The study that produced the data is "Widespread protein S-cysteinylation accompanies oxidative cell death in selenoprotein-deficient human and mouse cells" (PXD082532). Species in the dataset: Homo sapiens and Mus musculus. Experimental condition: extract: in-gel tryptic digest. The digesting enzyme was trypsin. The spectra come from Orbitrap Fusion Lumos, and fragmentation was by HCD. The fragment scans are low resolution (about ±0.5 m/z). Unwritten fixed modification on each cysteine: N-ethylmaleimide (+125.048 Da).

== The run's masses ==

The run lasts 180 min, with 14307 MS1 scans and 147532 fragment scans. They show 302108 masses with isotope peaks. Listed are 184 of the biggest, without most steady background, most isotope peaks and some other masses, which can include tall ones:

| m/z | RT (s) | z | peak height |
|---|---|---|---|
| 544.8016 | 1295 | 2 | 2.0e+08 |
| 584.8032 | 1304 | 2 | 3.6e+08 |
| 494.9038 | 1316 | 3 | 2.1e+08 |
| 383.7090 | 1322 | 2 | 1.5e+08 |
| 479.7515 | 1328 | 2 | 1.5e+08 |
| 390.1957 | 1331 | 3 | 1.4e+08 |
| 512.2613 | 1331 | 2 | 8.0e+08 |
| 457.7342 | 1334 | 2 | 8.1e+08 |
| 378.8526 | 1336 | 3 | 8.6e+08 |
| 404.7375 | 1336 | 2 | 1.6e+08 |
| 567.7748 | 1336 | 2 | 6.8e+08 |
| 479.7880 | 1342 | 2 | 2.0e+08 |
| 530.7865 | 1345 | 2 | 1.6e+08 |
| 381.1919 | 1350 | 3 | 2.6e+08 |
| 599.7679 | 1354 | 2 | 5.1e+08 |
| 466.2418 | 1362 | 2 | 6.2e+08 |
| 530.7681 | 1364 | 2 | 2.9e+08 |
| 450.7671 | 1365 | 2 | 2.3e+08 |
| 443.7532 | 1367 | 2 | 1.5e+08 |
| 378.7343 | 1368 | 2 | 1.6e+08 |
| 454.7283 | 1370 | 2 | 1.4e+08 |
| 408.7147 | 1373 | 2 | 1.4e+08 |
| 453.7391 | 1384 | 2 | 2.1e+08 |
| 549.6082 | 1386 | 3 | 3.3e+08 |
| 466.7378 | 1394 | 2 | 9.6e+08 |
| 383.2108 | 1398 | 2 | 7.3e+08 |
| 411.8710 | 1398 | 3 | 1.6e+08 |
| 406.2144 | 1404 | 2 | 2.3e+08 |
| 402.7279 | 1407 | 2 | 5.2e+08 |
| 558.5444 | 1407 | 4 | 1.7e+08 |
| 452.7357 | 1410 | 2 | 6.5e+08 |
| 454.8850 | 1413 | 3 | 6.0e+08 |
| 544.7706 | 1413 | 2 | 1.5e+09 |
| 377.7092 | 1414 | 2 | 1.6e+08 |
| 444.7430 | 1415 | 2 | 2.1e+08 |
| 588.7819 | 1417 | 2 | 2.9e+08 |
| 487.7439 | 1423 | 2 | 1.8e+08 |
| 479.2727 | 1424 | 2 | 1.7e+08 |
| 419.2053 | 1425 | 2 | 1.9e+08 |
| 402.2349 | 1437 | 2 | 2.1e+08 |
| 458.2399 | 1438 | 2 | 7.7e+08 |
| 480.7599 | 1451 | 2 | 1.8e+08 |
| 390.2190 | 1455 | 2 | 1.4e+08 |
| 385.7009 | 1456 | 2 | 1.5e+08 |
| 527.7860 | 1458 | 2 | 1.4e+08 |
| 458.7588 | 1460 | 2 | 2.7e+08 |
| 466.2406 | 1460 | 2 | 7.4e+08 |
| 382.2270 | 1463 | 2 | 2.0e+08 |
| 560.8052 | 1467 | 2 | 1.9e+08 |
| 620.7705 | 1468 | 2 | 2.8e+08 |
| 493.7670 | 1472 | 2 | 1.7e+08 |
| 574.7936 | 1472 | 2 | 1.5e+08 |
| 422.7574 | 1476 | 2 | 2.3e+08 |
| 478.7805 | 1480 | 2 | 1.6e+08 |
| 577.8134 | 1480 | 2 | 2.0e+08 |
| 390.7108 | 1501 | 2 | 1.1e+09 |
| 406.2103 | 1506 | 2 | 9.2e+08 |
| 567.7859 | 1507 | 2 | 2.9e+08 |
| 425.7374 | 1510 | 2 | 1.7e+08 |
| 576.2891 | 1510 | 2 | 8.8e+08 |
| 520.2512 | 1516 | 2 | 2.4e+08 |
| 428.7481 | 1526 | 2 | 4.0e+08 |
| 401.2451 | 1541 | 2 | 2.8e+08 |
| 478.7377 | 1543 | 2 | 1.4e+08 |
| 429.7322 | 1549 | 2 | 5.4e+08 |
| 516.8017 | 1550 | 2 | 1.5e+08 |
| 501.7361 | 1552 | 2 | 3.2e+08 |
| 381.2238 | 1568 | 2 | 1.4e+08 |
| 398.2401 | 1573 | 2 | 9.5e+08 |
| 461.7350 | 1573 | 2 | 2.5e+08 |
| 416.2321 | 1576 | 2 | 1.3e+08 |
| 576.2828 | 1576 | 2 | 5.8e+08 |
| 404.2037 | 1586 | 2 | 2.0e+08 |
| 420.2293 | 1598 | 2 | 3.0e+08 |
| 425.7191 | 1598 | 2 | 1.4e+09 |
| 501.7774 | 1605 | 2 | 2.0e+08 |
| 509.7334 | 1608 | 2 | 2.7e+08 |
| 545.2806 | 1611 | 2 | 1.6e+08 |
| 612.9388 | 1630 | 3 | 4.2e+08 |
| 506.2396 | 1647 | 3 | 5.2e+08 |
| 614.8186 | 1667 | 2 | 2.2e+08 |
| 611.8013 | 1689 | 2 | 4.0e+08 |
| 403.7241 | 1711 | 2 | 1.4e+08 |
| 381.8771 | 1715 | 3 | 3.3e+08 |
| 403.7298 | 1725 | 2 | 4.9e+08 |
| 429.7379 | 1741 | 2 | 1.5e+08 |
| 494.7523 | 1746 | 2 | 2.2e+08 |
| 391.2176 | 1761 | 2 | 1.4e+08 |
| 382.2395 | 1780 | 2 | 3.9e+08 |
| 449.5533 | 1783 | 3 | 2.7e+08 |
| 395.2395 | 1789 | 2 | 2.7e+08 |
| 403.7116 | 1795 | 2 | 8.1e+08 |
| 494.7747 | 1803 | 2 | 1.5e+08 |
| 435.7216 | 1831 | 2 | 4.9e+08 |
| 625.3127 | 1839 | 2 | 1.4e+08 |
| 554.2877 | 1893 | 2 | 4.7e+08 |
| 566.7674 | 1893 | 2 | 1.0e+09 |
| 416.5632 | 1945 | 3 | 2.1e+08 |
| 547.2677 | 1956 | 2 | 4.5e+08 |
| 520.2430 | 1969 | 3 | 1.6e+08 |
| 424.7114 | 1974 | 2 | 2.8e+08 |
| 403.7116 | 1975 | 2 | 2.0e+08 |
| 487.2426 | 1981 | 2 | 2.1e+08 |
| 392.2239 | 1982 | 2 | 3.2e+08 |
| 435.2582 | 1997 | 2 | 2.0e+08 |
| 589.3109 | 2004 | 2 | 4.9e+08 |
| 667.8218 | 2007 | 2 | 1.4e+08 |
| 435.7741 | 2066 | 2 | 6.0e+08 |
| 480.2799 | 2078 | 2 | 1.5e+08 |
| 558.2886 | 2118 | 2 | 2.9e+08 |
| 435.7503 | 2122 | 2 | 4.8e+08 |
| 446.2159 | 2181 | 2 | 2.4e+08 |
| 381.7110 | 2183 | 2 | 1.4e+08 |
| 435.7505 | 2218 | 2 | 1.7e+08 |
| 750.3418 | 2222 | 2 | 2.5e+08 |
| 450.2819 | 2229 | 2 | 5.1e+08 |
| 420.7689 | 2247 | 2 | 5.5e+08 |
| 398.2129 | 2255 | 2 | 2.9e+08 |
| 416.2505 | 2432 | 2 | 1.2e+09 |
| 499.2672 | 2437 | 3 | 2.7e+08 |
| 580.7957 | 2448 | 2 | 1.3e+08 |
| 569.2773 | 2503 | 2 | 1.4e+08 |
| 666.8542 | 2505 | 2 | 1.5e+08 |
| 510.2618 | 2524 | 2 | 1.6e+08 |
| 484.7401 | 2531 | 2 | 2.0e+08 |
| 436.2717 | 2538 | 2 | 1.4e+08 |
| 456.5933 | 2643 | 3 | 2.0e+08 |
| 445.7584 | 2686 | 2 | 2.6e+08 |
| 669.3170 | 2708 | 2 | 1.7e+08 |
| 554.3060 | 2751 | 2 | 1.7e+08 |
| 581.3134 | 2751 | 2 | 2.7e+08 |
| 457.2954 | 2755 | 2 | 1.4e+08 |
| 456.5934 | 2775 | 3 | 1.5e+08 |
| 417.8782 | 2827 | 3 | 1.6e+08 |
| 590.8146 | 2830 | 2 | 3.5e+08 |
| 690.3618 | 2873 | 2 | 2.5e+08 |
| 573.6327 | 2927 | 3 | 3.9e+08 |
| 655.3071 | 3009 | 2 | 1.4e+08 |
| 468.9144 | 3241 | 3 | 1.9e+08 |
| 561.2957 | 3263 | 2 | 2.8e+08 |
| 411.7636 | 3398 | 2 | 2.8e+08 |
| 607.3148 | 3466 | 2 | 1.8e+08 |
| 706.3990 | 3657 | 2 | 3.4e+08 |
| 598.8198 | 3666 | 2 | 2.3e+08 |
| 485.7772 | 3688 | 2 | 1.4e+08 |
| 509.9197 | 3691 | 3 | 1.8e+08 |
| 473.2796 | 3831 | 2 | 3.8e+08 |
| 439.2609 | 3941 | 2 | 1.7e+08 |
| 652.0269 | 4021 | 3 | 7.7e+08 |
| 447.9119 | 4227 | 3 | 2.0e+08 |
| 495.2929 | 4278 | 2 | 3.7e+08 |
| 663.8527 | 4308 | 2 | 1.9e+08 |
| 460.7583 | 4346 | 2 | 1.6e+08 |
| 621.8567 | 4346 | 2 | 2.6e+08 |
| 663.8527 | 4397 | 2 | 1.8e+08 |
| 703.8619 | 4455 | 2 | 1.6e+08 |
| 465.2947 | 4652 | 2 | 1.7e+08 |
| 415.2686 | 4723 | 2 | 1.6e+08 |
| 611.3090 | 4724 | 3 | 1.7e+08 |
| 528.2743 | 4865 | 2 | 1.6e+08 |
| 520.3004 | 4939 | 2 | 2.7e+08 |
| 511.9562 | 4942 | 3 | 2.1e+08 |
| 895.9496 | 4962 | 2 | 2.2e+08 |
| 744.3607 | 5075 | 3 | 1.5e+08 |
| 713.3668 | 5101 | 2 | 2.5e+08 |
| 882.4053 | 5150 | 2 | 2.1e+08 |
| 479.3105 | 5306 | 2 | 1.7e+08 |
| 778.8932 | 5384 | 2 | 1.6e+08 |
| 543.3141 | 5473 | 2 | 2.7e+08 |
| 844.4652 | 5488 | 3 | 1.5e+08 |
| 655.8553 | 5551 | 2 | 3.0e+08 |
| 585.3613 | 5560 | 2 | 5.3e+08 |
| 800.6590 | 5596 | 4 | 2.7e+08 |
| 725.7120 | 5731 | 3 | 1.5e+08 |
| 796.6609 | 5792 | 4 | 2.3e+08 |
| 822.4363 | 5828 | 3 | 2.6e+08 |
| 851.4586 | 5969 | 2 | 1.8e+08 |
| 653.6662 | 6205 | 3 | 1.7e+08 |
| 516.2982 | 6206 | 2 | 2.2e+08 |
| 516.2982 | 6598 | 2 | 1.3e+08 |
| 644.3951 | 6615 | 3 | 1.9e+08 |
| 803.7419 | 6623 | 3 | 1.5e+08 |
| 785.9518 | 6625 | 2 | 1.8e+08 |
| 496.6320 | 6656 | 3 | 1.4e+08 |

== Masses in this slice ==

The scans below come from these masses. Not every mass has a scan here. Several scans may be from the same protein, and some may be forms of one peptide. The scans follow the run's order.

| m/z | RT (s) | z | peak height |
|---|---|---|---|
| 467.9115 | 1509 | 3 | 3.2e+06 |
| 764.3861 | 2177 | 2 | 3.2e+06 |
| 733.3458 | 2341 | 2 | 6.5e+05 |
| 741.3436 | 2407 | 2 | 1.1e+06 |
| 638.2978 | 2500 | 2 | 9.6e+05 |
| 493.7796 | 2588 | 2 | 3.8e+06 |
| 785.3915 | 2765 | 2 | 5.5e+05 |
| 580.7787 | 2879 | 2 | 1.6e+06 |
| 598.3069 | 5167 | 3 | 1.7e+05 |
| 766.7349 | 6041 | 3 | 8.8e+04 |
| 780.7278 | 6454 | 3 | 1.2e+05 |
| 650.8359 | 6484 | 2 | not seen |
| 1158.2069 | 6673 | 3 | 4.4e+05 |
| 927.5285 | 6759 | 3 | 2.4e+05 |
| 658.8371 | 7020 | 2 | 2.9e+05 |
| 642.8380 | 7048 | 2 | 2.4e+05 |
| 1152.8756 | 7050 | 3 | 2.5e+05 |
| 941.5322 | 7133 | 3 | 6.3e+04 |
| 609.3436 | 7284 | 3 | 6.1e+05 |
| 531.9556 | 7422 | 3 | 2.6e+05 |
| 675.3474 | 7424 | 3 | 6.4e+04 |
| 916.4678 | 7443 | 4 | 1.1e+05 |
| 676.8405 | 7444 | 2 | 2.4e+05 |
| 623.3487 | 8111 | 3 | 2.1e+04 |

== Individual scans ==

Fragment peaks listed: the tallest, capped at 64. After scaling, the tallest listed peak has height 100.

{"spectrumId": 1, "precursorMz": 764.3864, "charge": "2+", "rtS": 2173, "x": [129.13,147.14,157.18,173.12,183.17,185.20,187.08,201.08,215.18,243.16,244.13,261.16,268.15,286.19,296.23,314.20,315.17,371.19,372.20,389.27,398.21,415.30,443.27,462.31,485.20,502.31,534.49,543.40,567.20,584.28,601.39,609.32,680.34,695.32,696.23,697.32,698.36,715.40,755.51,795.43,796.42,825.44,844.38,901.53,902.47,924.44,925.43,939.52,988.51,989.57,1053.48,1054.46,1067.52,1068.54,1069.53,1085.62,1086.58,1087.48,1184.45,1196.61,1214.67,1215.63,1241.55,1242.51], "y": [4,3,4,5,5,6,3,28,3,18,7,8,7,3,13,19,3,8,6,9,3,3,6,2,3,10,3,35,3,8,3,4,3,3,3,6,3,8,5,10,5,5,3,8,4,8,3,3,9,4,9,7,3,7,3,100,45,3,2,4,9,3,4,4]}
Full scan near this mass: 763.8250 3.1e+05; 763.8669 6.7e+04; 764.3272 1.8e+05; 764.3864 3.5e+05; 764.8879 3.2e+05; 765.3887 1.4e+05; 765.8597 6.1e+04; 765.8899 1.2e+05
Annotated peaks:
ion	m/z
y1-H2O	129.13
y1	147.14
a2	173.12
b2-H2O	183.17
b2	201.08
y2-H2O	243.16
y2	261.16
a3	286.19
b3-H2O	296.23
b3	314.20
y3-H2O	371.19
y3	389.27
a4	415.30
b4	443.27
y4-NH3	485.20
y4	502.31
y10++	543.40
y5-NH3	584.28
y5	601.39
b6-H2O	609.32
y6	715.40
prec-H2O++	755.51
b8-H2O	795.43
b8-H2O 13C	796.42
y7	844.38
y8	901.53
y8 13C	902.47
y9	988.51
y9 13C	989.57
y10-H2O	1067.52
y10-NH3	1068.54
y10-NH3 13C	1069.53
y10	1085.62
y10 13C	1086.58
y11-H2O	1196.61
y11	1214.67
y11 13C	1215.63
Best match: EALEPSGENVIQNK
Confidence: 99%

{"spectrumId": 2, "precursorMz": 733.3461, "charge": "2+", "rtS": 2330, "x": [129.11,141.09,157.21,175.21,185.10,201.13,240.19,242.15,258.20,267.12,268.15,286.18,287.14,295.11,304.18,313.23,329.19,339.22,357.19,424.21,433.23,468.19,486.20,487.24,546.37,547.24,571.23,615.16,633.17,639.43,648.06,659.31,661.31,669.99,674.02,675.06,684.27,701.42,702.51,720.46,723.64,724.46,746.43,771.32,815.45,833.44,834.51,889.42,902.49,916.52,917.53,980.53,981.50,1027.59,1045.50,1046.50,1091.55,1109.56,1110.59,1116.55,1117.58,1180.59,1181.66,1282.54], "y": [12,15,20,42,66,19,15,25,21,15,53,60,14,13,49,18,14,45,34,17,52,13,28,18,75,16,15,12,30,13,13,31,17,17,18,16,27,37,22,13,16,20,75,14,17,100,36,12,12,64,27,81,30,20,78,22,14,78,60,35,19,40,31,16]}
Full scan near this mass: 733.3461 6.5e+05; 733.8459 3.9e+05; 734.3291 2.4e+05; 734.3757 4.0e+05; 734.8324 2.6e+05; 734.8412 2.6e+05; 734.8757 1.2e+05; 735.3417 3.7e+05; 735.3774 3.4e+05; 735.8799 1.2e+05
Annotated peaks:
ion	m/z
a2 or y1-H2O	157.21
y1	175.21
b2	185.10
a3	258.20
b3-H2O	268.15
b3	286.18
y2	304.18
a4	329.19
b4-H2O	339.22
b4	357.19
y3	433.23
b5-H2O	468.19
b5	486.20
y4	546.37
y4 13C	547.24
b6	633.17
y5	659.31
y12++	669.99
prec-H2O++	724.46
y6	746.43
y7-H2O	815.45
y7	833.44
y7 13C	834.51
b9-H2O	902.49
y8	980.53
y8 13C	981.50
y9-H2O	1091.55
y9	1109.56
y9 13C	1110.59
y10	1180.59
y10 13C	1181.66
Best match: [Delta:H(2)C(2)]-TGTAEM[Oxidation]SSILEER
Confidence: 85%
Competing matches: another sequence or form, 15%

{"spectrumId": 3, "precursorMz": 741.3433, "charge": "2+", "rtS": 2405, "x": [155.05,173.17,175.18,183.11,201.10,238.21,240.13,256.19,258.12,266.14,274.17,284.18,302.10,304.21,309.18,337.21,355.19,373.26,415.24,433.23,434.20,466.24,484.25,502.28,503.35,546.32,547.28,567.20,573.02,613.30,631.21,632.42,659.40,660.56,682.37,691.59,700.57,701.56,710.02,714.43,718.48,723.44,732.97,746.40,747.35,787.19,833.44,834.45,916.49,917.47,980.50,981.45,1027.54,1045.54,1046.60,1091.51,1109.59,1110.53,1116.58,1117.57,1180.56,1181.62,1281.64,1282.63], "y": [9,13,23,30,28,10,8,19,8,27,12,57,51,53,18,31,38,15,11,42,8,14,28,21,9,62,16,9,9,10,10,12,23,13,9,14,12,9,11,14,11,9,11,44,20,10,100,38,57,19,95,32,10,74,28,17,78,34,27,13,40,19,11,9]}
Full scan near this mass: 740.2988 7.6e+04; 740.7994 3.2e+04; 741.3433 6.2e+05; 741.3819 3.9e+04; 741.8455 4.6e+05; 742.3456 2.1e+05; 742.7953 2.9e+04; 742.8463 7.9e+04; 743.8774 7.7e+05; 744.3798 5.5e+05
Compared with scan 2, the neutral mass is about 15.99 Da heavier. Recurring here: that scan's y3, y4, y5, y6, y7, y8, y9 and y10. Moved by the same mass: scan 2's b2 to 201.10, b3 to 302.10, b4 to 373.26, b5 to 502.28.
Annotated peaks:
ion	m/z
a2	173.17
y1	175.18
b2-H2O	183.11
b2	201.10
a3	274.17
b3-H2O	284.18
b3	302.10
y2	304.21
b4-H2O	355.19
b4	373.26
y3-H2O	415.24
y3	433.23
y3 13C	434.20
b5-H2O	484.25
b5	502.28
b5 13C	503.35
y4	546.32
y4 13C	547.28
b6-H2O	631.21
y5	659.40
y5 13C	660.56
y6	746.40
y6 13C	747.35
y7	833.44
y7 13C	834.45
y8	980.50
y8 13C	981.45
y9-H2O	1091.51
y9	1109.59
y9 13C	1110.53
y10	1180.56
y10 13C	1181.62
y11	1281.64
y11 13C	1282.63
Best match: [Acetyl]-TGTAEM[Oxidation]SSILEER
Confidence: 90%

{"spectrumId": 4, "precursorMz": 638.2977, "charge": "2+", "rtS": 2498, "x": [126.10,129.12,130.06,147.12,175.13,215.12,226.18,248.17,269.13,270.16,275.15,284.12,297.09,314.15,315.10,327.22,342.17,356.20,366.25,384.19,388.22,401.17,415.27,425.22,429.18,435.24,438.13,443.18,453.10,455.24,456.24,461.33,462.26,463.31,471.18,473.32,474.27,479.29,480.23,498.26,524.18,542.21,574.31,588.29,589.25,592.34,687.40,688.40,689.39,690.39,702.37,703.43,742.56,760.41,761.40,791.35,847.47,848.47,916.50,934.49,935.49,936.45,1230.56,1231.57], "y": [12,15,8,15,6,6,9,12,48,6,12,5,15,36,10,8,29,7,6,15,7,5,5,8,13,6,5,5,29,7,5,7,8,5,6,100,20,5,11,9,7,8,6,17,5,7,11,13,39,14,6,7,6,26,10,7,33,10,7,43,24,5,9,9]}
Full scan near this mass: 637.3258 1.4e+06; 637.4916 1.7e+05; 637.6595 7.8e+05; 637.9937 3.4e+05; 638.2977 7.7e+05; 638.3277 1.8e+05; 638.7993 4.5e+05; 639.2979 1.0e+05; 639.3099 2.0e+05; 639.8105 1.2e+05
Annotated peaks:
ion	m/z
y1-H2O	129.12
y1	147.12
y2	248.17
a2	314.15
b2	342.17
a3	401.17
y8-H2O++	415.27
b3	429.18
y4-H2O	455.24
y4	473.32
y4 13C	474.27
b4-H2O	498.26
y5	588.29
y5 13C	589.25
b6	688.40
y6	689.39
y6 13C	690.39
y7	760.41
y7 13C	761.40
y8	847.47
y8 13C	848.47
y9-H2O	916.50
y9	934.49
y9 13C	935.49
Best match: CLSSATDPQTK
Confidence: 99%

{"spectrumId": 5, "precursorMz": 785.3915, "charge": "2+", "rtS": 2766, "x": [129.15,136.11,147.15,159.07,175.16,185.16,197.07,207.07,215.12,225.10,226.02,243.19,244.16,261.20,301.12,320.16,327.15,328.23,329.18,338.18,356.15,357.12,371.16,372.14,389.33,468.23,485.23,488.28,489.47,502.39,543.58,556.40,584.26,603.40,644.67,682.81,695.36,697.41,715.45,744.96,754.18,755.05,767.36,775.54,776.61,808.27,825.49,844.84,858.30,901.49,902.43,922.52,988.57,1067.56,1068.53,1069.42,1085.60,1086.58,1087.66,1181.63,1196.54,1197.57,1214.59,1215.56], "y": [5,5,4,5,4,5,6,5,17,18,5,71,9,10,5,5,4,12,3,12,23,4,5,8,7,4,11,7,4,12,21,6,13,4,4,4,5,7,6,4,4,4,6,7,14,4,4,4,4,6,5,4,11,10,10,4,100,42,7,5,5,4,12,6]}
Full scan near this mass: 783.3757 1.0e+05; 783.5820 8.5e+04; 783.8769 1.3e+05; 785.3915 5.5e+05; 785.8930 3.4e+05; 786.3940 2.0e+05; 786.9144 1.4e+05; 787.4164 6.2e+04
Compared with scan 1, the neutral mass is about 42.01 Da heavier. Shared peaks include scan 1's y3, y4, y6, y8, y9, y10, y10++ and y11. Moved by the same mass: scan 1's b3 to 356.15, b4 to 485.23.
Annotated peaks:
ion	m/z
y1-H2O	129.15
y1	147.15
a2	215.12
b2-H2O	225.10
b2 or y2-H2O	243.19
y2	261.20
a3	328.23
b3-H2O	338.18
b3	356.15
b3 13C	357.12
y3-H2O	371.16
y3-NH3	372.14
y3	389.33
b4	485.23
y4	502.39
y10++	543.58
y6-H2O	697.41
y6	715.45
prec-H2O++	776.61
y8	901.49
y9	988.57
y10-H2O	1067.56
y10	1085.60
y10 13C	1086.58
b11	1181.63
y11-H2O	1196.54
y11	1214.59
y11 13C	1215.56
Best match: [Acetyl]-EALEPSGENVIQNK
Confidence: 70%
Competing matches: another sequence or form, 30%

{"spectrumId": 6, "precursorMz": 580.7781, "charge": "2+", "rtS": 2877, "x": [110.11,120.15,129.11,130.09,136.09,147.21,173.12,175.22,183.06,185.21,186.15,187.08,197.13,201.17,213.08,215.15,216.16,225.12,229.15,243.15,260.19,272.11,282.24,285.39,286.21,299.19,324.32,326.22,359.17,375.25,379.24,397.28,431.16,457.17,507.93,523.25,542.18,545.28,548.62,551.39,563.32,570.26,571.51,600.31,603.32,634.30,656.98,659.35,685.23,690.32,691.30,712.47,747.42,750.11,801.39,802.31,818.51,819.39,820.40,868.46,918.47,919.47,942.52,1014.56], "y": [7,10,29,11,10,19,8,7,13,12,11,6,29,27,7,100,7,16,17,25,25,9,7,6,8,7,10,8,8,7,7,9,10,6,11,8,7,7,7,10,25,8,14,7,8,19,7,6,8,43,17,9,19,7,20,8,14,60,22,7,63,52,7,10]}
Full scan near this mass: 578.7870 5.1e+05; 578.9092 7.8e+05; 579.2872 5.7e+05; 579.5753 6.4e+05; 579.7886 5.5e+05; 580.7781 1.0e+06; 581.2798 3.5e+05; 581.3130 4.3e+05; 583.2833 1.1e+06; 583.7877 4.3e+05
Annotated peaks:
ion	m/z
y1-H2O	129.11
y1	147.21
a2	215.15
b2-H2O	225.12
b2	243.15
y2	260.19
y3	375.25
y4	603.32
y5	690.32
y5 13C	691.30
y6-H2O	801.39
y6	819.39
y6 13C	820.40
y7	918.47
b8	1014.56
Best match: EIVESCDLK
Confidence: 99%

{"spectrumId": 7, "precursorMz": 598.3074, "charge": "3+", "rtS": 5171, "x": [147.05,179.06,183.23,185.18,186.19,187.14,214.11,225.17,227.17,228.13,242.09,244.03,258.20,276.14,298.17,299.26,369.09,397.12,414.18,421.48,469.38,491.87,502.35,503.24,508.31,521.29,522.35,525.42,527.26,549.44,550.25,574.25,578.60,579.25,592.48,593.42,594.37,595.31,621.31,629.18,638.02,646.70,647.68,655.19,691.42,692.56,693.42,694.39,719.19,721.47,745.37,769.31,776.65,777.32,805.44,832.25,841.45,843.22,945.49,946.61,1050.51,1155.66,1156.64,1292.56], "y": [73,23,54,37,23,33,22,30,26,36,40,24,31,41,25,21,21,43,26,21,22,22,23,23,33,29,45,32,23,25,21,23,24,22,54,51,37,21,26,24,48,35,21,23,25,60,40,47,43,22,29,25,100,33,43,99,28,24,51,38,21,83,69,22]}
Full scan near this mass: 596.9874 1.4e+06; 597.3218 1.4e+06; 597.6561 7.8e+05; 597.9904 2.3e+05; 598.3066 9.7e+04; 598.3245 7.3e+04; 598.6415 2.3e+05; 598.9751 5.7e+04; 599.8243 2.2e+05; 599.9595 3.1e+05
Annotated peaks:
ion	m/z
y1	147.05
b3++	179.06
a2	214.11
b2	242.09
y2	276.14
b4-NH3	397.12
b4	414.18
y4	502.35
y9-NH3++ or y9-H2O++	521.29
y10++	578.60
prec-H2O+++	592.48
y11++ or b12++	646.70
y13++	719.19
y6	745.37
y14++	776.65
y7-NH3	841.45
y8	945.49
y8 13C	946.61
y10	1155.66
y10 13C	1156.64
y11	1292.56
Best match: [Acetyl]-AQDGSHPLSLQDLIEK
Confidence: 85%
Competing matches: another sequence or form, 15%

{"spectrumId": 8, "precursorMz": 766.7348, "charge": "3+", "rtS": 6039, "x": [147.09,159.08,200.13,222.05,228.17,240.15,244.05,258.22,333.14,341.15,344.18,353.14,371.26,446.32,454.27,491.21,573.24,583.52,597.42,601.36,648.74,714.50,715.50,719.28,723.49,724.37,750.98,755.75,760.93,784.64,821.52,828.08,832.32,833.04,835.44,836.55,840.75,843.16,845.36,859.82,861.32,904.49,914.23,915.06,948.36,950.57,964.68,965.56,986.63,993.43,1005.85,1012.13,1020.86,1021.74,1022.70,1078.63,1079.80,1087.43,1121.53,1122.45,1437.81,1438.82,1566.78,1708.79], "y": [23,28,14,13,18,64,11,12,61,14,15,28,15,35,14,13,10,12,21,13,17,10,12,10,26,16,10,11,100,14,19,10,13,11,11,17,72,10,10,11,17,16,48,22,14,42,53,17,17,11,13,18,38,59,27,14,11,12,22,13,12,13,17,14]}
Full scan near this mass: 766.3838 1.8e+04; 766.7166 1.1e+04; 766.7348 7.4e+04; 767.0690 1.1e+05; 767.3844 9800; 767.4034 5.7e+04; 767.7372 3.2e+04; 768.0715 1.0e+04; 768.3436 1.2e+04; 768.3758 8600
Annotated peaks:
ion	m/z
y1	147.09
immonium W	159.08
b2-H2O	240.15
b2	258.22
y2	333.14
b3-H2O	353.14
b3	371.26
y3	446.32
b4-H2O	454.27
y9++	597.42
b5-H2O	601.36
b6-H2O	714.50
y11++	719.28
b12-H2O++	723.49
prec-H2O+++	760.93
y6	835.44
y13++	840.75
b7 or b14-H2O++	861.32
y14++	914.23
y7	950.57
y15++	964.68
y16-H2O++	1012.13
y16++	1020.86
y8	1078.63
y8 13C	1079.80
b9-H2O	1087.43
y11	1437.81
y11 13C	1438.82
y12	1566.78
Best match: EKLTFLEEDDKDLYILWK
Confidence: 99%

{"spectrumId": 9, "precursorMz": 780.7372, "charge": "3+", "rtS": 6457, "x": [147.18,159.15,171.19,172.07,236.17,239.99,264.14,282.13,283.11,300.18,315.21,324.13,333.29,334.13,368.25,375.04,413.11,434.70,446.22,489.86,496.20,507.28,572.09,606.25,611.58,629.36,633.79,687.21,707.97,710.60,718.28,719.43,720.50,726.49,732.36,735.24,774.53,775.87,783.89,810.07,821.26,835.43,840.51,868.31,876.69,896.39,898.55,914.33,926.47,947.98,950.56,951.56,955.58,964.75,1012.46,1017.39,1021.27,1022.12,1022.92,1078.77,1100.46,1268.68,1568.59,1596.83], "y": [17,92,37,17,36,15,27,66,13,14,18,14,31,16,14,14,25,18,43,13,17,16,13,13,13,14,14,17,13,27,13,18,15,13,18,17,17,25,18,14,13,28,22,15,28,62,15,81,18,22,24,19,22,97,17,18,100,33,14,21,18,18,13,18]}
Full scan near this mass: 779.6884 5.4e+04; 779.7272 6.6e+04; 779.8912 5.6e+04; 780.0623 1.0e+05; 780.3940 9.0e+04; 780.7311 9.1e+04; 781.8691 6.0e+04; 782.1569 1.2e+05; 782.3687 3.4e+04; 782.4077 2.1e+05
Relative to scan 8, this peptide measures about 42.01 Da heavier. Recurring here: that scan's y6, y7, y8, y11++, y13++, y14++, y15++ and y16++. Moved by the same mass: that scan's b2 to 300.18, b3 to 413.11.
Annotated peaks:
ion	m/z
y1	147.18
immonium W	159.15
b2-H2O	282.13
b2	300.18
y2-H2O	315.21
y2	333.29
b3	413.11
y3	446.22
b4-H2O	496.20
y11++	719.43
b17+++	732.36
b6	774.53
y12++	783.89
b13++	810.07
y6	835.43
y13++	840.51
y14++	914.33
b15++	947.98
y7	950.56
y15-H2O++	955.58
y15++	964.75
y16++	1021.27
y8	1078.77
Best match: [Acetyl]-EKLTFLEEDDKDLYILWK
Confidence: 85%
Competing matches: another sequence or form, 15%

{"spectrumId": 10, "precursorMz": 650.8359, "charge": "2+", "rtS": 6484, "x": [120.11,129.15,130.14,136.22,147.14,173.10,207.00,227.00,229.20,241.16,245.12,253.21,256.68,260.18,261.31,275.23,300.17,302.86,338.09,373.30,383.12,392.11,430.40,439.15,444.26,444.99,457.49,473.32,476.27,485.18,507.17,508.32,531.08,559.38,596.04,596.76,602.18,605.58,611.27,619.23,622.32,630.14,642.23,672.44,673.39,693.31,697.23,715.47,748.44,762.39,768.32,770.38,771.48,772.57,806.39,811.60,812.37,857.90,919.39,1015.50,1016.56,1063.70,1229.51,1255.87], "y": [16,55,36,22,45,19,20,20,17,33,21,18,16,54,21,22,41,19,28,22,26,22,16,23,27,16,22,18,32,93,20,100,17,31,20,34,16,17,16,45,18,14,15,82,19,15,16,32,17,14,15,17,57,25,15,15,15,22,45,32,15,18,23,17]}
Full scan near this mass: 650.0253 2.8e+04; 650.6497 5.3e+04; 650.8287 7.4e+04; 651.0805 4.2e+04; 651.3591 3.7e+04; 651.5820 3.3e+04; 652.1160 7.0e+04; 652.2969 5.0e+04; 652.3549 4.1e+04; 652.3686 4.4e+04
Annotated peaks:
ion	m/z
y1-H2O	129.15
y1	147.14
y2	260.18
y3	373.30
b3	383.12
y4	444.26
y9++	508.32
y5	559.38
b5-H2O	611.27
y6	672.44
y6 13C	673.39
y7	771.48
y7 13C	772.57
y9	1015.50
y9 13C	1016.56
Best match: CGPM[Oxidation]VLDALIK
Confidence: 99%

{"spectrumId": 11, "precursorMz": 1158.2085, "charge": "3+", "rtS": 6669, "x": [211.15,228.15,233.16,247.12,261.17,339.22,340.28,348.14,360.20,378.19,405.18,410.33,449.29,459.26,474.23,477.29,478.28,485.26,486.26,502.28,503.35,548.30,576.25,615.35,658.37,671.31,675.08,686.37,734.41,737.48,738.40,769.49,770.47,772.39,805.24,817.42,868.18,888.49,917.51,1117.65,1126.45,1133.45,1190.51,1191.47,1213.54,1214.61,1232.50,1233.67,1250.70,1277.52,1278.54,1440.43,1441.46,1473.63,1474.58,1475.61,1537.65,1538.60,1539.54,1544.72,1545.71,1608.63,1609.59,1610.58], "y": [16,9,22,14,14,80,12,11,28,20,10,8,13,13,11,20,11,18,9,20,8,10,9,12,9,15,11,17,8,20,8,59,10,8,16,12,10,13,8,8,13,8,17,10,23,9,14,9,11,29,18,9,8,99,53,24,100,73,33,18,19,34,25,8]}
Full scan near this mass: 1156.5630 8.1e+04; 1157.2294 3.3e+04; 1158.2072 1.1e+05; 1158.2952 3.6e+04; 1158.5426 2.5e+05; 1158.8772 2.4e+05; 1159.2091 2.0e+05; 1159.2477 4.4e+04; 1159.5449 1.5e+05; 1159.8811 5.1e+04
Annotated peaks:
ion	m/z
b2-H2O	247.12
b3-H2O	360.20
b3	378.19
a4	449.29
b4-H2O	459.26
b4	477.29
y3	485.26
b5	576.25
y5	671.31
b7	734.41
y12++	769.49
b8-H2O	817.42
b9-H2O	888.49
y8	1133.45
y9	1190.51
y9 13C	1191.47
b13	1250.70
y10	1277.52
y10 13C	1278.54
y11 or y26-H2O++	1440.43
y12	1537.65
y12 13C	1538.60
y13	1608.63
y13 13C	1609.59
Best match: YTIVVSATASDAAPLQYLAPYSGCSM[Oxidation]GEYFR
Confidence: 90%

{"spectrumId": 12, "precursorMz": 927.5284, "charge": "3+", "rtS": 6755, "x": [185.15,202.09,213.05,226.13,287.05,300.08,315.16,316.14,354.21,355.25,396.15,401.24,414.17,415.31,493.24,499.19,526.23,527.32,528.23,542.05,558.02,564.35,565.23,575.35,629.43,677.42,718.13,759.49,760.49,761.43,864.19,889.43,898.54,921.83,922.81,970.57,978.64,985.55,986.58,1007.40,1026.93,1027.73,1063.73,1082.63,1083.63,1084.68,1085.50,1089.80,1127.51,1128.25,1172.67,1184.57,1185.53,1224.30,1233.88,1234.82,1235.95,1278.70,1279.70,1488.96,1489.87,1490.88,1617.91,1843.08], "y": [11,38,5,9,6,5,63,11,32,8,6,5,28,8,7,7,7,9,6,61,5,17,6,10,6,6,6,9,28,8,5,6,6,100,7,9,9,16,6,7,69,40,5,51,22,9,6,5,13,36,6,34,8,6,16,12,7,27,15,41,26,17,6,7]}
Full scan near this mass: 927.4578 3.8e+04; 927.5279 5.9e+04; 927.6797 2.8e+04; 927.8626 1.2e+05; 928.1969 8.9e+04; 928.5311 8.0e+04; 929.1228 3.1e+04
Annotated peaks:
ion	m/z
b2-NH3	185.15
b2	202.09
b3	315.16
b4-H2O	396.15
b4	414.17
b4 13C	415.31
y9++	493.24
b5	527.32
y10++	542.05
y5	575.35
y6-NH3	629.43
y7	759.49
y17-H2O++	864.19
b18-H2O++	889.43
y9	985.55
y9 13C	986.58
y20++	1026.93
y10	1082.63
y10 13C	1083.63
y22++	1127.51
y23++	1184.57
y24++	1233.88
y12	1278.70
y12 13C	1279.70
y14	1488.96
y14 13C	1489.87
Best match: SNLVISDPIPGAKPLPVPPELAPFVGR
Confidence: 99%

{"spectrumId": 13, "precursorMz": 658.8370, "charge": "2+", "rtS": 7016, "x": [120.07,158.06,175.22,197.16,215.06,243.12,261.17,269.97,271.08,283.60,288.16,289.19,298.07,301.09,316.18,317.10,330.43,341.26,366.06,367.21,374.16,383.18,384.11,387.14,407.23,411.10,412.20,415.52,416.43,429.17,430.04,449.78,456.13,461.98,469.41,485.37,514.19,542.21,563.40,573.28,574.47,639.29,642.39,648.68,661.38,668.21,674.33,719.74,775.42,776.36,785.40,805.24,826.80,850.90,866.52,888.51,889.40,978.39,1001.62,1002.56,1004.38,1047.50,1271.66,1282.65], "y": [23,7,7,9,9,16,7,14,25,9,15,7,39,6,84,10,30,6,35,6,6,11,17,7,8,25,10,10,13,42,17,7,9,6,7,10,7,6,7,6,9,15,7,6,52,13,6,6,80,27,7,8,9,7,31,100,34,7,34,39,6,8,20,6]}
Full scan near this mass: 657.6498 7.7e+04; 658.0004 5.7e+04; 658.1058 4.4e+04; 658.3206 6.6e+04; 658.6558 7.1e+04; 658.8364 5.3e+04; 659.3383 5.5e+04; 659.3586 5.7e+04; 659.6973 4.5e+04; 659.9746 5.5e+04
Annotated peaks:
ion	m/z
immonium F	120.07
y1-NH3	158.06
y1	175.22
a2	288.16
b2-H2O	298.07
b2	316.18
b3-H2O	411.10
y4	416.43
b3	429.17
a4	514.19
b4	542.21
y5	563.40
b5-H2O	639.29
y6-H2O	642.39
y7	775.42
y7 13C	776.36
y8	888.51
y8 13C	889.40
y9	1001.62
Best match: CSLLDPFAAVR
Confidence: 99%

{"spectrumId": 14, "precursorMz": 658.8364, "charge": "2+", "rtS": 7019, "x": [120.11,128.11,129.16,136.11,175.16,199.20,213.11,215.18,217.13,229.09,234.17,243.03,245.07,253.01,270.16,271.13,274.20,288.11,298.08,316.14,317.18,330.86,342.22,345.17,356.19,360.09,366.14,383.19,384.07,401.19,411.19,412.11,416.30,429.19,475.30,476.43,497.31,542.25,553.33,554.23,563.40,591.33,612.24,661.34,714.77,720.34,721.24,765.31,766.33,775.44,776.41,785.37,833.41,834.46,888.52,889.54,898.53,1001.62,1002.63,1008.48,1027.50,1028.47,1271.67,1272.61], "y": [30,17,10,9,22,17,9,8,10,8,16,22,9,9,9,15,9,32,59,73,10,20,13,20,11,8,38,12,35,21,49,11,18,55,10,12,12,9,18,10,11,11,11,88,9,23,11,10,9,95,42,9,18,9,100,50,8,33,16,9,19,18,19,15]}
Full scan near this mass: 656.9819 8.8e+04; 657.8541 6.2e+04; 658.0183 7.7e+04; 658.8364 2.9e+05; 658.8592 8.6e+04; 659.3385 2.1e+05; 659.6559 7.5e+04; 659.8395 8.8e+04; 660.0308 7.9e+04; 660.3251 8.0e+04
The same precursor as scan 13 and at about the same time. Shared peaks include scan 13's b3, b4, y1, y4, y5, y7, y8 and y9.
Annotated peaks:
ion	m/z
immonium F	120.11
y1	175.16
y2	274.20
a2	288.11
b2-H2O	298.08
b2	316.14
y6++	330.86
y3	345.17
a3	401.19
b3-H2O	411.19
b3-H2O 13C	412.11
y4	416.30
b3	429.19
b4	542.25
y5	563.40
y7	775.44
y7 13C	776.41
y8	888.52
y8 13C	889.54
y9	1001.62
y9 13C	1002.63
Best match: CSLLDPFAAVR
Confidence: 99%

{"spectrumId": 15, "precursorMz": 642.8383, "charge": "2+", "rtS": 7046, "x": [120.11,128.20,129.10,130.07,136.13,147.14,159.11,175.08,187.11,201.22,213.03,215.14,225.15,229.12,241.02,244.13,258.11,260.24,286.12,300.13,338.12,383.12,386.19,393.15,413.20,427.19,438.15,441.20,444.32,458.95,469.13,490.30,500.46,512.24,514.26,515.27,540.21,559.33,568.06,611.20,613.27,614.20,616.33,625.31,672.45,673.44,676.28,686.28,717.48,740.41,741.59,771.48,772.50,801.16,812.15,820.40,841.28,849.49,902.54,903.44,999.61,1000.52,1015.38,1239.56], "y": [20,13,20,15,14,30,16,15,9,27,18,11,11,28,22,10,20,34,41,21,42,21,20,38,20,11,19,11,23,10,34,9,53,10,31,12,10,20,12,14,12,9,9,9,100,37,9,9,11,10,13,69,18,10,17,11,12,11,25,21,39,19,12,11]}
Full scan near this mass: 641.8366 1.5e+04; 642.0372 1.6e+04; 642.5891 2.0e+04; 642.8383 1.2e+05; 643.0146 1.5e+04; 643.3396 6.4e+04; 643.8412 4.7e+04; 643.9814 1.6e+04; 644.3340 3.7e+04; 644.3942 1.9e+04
Compared with scan 10, the neutral mass is about 16.00 Da lighter. Shared peaks include scan 10's b3, y1, y2, y4, y5, y6 and y7. Moved by the same mass, divided by the ion's charge: that scan's y9 to 999.61, y9++ to 500.46.
Annotated peaks:
ion	m/z
y1-H2O	129.10
y1	147.14
a1	201.22
a2	258.11
y2	260.24
b2	286.12
b3	383.12
y4	444.32
y9++	500.46
b4	514.26
b4 13C	515.27
y5	559.33
b5	613.27
y6	672.45
y6 13C	673.44
y7	771.48
y7 13C	772.50
b7	841.28
y8	902.54
y9	999.61
y9 13C	1000.52
Best match: CGPMVLDALIK
Confidence: 99%

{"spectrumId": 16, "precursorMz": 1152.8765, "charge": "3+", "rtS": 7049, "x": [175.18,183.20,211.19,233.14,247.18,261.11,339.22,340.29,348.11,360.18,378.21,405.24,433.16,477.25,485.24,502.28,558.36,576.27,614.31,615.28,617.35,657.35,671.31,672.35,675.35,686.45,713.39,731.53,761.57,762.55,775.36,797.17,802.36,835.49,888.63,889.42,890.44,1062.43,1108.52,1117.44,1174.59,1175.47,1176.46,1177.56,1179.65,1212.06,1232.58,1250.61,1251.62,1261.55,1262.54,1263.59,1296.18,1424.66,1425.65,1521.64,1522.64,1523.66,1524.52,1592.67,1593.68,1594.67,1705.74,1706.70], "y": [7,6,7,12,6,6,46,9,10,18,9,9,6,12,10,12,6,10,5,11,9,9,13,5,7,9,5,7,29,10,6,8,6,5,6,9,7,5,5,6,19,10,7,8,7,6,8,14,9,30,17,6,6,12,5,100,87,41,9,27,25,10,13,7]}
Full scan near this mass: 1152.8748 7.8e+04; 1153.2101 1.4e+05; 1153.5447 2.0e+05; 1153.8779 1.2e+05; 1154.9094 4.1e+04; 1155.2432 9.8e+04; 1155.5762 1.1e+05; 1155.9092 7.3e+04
Compared with scan 11, this peptide measures about 16.00 Da lighter. The peaks in common include that scan's b3, b4, b5, b13, y3 and y5. Shifted by that mass, divided by the ion's charge: scan 11's y8 to 1117.44, y9 to 1174.59, y10 to 1261.55, y12 to 1521.64, y12++ to 761.57.
Annotated peaks:
ion	m/z
y1	175.18
b2-H2O	247.18
b3-H2O	360.18
b3	378.21
b4	477.25
y3	485.24
b5-H2O	558.36
b5	576.27
y4	614.31
y5	671.31
y5 13C	672.35
y12++	761.57
y13++	797.17
y6	802.36
b8	835.49
b9-H2O	888.63
y7	889.42
b11	1108.52
y8	1117.44
y9	1174.59
y9 13C	1175.47
b12	1179.65
b13	1250.61
b13 13C	1251.62
y10	1261.55
y10 13C	1262.54
y11	1424.66
y11 13C	1425.65
y12	1521.64
y12 13C	1522.64
y13	1592.67
y13 13C	1593.68
y14	1705.74
y14 13C	1706.70
Best match: YTIVVSATASDAAPLQYLAPYSGCSMGEYFR
Confidence: 99%

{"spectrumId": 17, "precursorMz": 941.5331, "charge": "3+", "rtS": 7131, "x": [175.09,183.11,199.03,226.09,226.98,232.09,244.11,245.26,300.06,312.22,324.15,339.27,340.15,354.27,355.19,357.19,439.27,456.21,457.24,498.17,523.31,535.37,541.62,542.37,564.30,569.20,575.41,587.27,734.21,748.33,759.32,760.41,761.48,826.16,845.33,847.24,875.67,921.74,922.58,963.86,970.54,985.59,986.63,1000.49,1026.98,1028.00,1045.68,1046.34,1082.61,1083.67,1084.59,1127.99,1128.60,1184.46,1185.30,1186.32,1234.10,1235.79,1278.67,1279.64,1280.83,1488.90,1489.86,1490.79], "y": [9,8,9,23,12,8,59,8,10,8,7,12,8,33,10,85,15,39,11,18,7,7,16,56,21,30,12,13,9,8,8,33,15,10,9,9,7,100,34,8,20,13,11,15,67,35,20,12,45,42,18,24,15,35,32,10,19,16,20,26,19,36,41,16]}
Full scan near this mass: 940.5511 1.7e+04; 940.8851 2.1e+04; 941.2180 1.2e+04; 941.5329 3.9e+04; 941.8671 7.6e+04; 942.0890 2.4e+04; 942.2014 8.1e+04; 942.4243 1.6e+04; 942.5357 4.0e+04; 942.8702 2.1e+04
Against scan 12, this peptide measures about 42.01 Da heavier. Recurring here: that scan's y9, y10, y12, y14, y20++, y22++, y23++ and y24++. Moved by the same mass: that scan's b2 to 244.11, b3 to 357.19, b4 to 456.21, b5 to 569.20.
Annotated peaks:
ion	m/z
y1	175.09
b2-H2O	226.09
y2	232.09
b2	244.11
y6++	324.15
b3-H2O	339.27
b3	357.19
b4-NH3	439.27
b4	456.21
b4 13C	457.24
b5	569.20
y5	575.41
y7	759.32
y18++	921.74
y9	985.59
y20++	1026.98
y10	1082.61
y22++	1127.99
y23++	1184.46
y24++	1234.10
y12	1278.67
y14	1488.90
y14 13C	1489.86
Best match: [Acetyl]-SNLVISDPIPGAKPLPVPPELAPFVGR
Confidence: 85%
Competing matches: another sequence or form, 15%

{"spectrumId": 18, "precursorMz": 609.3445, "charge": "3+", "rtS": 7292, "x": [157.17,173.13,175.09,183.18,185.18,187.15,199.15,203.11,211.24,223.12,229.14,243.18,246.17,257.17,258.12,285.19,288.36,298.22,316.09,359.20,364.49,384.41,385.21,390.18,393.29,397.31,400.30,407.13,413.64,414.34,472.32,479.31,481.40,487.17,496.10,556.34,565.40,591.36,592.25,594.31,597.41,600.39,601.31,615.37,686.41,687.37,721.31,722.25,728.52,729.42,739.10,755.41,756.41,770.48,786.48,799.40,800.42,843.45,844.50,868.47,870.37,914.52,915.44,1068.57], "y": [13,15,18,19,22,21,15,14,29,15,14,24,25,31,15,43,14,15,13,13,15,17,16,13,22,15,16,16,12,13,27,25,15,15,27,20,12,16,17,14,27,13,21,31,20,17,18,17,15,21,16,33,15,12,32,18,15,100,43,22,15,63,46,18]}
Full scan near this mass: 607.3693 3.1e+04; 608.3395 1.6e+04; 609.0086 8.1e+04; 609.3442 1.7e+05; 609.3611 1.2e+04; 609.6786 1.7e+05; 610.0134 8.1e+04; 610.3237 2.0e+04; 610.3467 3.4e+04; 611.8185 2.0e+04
Annotated peaks:
ion	m/z
y1	175.09
b2	203.11
y2-NH3	229.14
y2	246.17
y3	359.20
y4	472.32
b6-H2O or y12-H2O++	597.41
y5	601.31
b6	615.37
b7	728.52
y6	729.42
y15++	755.41
y7	786.48
b8	799.40
y8	843.45
y8 13C	844.50
y9	914.52
y9 13C	915.44
Best match: MADAIILAIAGGQELLAR
Confidence: 99%

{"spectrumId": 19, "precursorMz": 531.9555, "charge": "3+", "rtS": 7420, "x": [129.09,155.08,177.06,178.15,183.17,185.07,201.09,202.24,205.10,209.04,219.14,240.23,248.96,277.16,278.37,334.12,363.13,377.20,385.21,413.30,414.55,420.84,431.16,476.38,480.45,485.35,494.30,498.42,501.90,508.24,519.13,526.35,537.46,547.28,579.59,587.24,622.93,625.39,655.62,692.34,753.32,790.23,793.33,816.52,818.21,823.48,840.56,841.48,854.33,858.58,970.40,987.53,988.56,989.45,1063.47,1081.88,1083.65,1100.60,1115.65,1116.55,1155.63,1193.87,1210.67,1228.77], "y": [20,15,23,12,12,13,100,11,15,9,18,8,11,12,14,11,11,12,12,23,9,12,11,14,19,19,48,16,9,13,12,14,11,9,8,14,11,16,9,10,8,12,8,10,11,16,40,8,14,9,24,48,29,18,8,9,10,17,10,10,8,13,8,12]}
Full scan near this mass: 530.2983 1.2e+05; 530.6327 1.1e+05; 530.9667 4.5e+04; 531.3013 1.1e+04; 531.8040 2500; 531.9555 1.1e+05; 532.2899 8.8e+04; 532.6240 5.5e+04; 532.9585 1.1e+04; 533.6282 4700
Annotated peaks:
ion	m/z
y2-H2O	201.09
y2	219.14
a3	385.21
b3	413.30
b7++	420.84
y5	494.30
b4	526.35
b5	625.39
b7	840.56
b7 13C	841.48
b8	987.53
b8 13C	988.56
b9	1100.60
b11-H2O	1210.67
b11	1228.77
Best match: [Acetyl]-LKEIVTNFLAGFEA
Confidence: 70%
Competing matches: LK[Acetyl]EIVTNFLAGFEA, 5%; another sequence or form, 25%

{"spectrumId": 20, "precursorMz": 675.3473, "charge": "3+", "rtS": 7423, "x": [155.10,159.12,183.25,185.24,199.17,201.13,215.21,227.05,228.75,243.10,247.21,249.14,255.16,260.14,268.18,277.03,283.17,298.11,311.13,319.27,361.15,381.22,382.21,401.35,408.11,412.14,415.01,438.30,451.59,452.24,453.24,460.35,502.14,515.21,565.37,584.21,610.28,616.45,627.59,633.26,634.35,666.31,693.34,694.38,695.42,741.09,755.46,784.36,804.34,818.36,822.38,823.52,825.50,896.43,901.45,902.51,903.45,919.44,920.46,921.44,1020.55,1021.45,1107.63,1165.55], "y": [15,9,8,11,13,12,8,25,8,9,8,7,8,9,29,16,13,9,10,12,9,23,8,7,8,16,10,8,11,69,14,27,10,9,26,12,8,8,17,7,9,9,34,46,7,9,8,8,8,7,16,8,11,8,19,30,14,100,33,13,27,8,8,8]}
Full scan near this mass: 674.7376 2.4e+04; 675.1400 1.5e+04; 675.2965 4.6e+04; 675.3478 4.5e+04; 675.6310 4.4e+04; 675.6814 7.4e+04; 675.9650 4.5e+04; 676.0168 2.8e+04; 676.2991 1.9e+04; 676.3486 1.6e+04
Annotated peaks:
ion	m/z
b2	155.10
immonium W	159.12
b3	268.18
y2	361.15
b4	381.22
b4 13C	382.21
b5	452.24
b5 13C	453.24
y7++	460.35
b6	565.37
b12++ or y10++	666.31
y5	693.34
b7	694.38
b7 13C	695.42
y6-H2O	804.34
y6	822.38
y6 13C	823.52
y7-H2O	901.45
y7	919.44
y7 13C	920.46
y8	1020.55
y8 13C	1021.45
y9-H2O	1165.55
Best match: [Delta:H(2)C(2)]-AGLLALEFYTPEAFNWR
Confidence: 90%

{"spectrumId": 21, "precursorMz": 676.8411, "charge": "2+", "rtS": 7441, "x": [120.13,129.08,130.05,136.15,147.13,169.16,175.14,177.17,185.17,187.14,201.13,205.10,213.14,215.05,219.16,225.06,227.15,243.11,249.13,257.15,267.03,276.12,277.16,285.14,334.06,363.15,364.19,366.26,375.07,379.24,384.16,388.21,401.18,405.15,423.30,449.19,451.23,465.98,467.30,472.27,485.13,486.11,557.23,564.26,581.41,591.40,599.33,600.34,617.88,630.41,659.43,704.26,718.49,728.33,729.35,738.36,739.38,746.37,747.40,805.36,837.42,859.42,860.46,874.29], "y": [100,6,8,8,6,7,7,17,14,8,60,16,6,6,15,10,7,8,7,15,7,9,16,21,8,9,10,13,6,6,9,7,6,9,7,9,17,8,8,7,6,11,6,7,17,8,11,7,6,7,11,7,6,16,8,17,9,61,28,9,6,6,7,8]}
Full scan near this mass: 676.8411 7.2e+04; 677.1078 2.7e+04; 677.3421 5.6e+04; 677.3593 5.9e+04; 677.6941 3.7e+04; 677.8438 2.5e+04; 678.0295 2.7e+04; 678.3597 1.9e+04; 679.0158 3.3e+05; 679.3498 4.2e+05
Annotated peaks:
ion	m/z
immonium F	120.13
y2-H2O	201.13
y2	219.16
a2	257.15
b2	285.14
b3-H2O or y3	366.26
b3	384.16
y4-H2O	405.15
y4	423.30
b4-H2O	467.30
b5-H2O	581.41
b5	599.33
b6-H2O	728.33
b6	746.37
b6 13C	747.40
b7	859.42
Best match: [Acetyl]-EIVTNFLAGFEA
Confidence: 80%
Competing matches: another sequence or form, 20%

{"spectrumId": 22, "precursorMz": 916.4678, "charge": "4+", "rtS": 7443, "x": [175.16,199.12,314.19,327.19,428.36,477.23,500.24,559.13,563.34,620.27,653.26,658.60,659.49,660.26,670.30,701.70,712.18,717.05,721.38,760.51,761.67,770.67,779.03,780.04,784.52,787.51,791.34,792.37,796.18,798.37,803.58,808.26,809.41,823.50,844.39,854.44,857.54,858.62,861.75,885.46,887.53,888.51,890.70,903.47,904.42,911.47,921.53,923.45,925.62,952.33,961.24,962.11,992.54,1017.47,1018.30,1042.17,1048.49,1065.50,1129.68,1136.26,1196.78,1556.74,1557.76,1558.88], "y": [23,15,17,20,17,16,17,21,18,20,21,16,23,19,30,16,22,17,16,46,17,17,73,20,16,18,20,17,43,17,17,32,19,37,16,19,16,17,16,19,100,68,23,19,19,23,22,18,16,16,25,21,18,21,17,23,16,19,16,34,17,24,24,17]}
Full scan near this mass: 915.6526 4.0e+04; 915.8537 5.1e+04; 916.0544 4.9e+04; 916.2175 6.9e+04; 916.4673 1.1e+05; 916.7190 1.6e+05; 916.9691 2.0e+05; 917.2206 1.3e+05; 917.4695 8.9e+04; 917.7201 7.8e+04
Annotated peaks:
ion	m/z
y1	175.16
y4	563.34
b15++	760.51
y13++	779.03
b7-NH3	791.34
b16++	796.18
b7	808.26
b7 13C	809.41
y7	887.53
y7 13C	888.51
b8-H2O	903.47
b8-NH3	904.42
b8	921.53
b19++	923.45
b9	992.54
y9	1129.68
y13	1556.74
y13 13C	1557.76
Best match: MSQYANLLAAQGSIAAALAFLPDNTNQPNIM[Oxidation]QLR as its M+1 isotope
Confidence: 60%
Competing matches: another sequence or form, 40%

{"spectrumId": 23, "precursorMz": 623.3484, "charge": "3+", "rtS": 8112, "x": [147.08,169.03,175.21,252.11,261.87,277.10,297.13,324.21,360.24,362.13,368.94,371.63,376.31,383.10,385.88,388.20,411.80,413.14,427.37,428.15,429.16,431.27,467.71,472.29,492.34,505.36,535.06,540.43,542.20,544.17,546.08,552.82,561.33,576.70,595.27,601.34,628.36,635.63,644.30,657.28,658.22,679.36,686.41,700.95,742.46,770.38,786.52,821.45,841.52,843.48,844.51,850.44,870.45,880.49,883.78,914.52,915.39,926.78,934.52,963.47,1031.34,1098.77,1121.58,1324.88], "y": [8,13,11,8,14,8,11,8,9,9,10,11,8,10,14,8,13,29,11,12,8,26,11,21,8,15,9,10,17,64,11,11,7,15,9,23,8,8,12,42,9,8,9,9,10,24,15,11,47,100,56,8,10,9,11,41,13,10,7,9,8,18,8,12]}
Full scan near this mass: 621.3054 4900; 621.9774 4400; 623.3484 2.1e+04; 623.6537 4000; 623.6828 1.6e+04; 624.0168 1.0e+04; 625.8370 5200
Against scan 18, this peptide measures about 42.01 Da heavier. Shared peaks include scan 18's y1, y4, y5, y7, y8 and y9. Shifted by that mass: scan 18's b6 to 657.28, b7 to 770.38, b8 to 841.52.
Annotated peaks:
ion	m/z
y1	175.21
b3	360.24
b4-H2O	413.14
b4	431.27
y4	472.29
b11++	542.20
b5	544.17
b12-H2O++	561.33
y5	601.34
b6	657.28
b6 13C	658.22
a7	742.46
b7	770.38
y7	786.52
b8	841.52
y8	843.48
y8 13C	844.51
y9	914.52
y9 13C	915.39
y11	1098.77
b12-H2O	1121.58
y13	1324.88
Best match: [Acetyl]-MADAIILAIAGGQELLAR
Confidence: 75%
Competing matches: another sequence or form, 25%

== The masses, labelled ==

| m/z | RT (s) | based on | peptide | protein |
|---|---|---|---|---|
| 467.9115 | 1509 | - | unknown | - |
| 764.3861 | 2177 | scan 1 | EALEPSGENVIQNK | ERLIN1 |
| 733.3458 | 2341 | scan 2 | [Delta:H(2)C(2)]-TGTAEM[Oxidation]SSILEER | ATP5F1A |
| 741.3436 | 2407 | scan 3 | [Acetyl]-TGTAEM[Oxidation]SSILEER | ATP5F1A |
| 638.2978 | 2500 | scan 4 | CLSSATDPQTK | SEC31A |
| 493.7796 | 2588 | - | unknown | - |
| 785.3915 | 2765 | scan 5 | [Acetyl]-EALEPSGENVIQNK (uncertain) | ERLIN1, if the peptide is right |
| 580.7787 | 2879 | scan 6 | EIVESCDLK | SEC31A |
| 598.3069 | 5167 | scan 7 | [Acetyl]-AQDGSHPLSLQDLIEK | SEC31A |
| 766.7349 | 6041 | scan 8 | EKLTFLEEDDKDLYILWK | DPP3 |
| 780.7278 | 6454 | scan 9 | [Acetyl]-EKLTFLEEDDKDLYILWK | DPP3 |
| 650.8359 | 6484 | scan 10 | CGPM[Oxidation]VLDALIK | SDHB |
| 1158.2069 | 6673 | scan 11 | YTIVVSATASDAAPLQYLAPYSGCSM[Oxidation]GEYFR | ATP5F1A |
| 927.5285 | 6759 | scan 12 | SNLVISDPIPGAKPLPVPPELAPFVGR | BAIAP2 |
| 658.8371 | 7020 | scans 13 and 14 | CSLLDPFAAVR | DNAAF5 |
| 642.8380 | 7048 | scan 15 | CGPMVLDALIK | SDHB |
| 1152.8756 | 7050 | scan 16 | YTIVVSATASDAAPLQYLAPYSGCSMGEYFR | ATP5F1A |
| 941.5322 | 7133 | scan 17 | [Acetyl]-SNLVISDPIPGAKPLPVPPELAPFVGR | BAIAP2 |
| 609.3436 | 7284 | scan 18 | MADAIILAIAGGQELLAR | SEC31A |
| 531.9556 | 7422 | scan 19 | [Acetyl]-LKEIVTNFLAGFEA (uncertain) | ATP5F1A, if the peptide is right |
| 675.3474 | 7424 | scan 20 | [Delta:H(2)C(2)]-AGLLALEFYTPEAFNWR | DPP3 |
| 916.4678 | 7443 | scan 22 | MSQYANLLAAQGSIAAALAFLPDNTNQPNIM[Oxidation]QLR as its M+1 isotope (uncertain) | SEC31A, if the peptide is right |
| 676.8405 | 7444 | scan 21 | [Acetyl]-EIVTNFLAGFEA (uncertain) | ATP5F1A, if the peptide is right |
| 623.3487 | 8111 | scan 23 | [Acetyl]-MADAIILAIAGGQELLAR (uncertain) | SEC31A, if the peptide is right |

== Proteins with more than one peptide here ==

- Scans 2, 3, 11 and 16: 2 peptides of ATP synthase F(1) complex subunit alpha, mitochondrial (ATP5F1A, P25705, Homo sapiens). These scans cover residues 46-58 and 271-301 of its 553 residues. Scans 19 and 21 may belong here too.
- Scans 4, 6, 7 and 18: 4 peptides of Protein transport protein Sec31A (SEC31A, O94979, Homo sapiens). These scans cover residues 595-612, 639-647, 708-723 and 1130-1140 of its 1220 residues. Scans 22 and 23 may belong here too.
- Scans 8, 9 and 20: 2 peptides of Dipeptidyl peptidase 3 (DPP3, Q9NY33, Homo sapiens). These scans cover residues 422-439 and 549-565 of its 737 residues.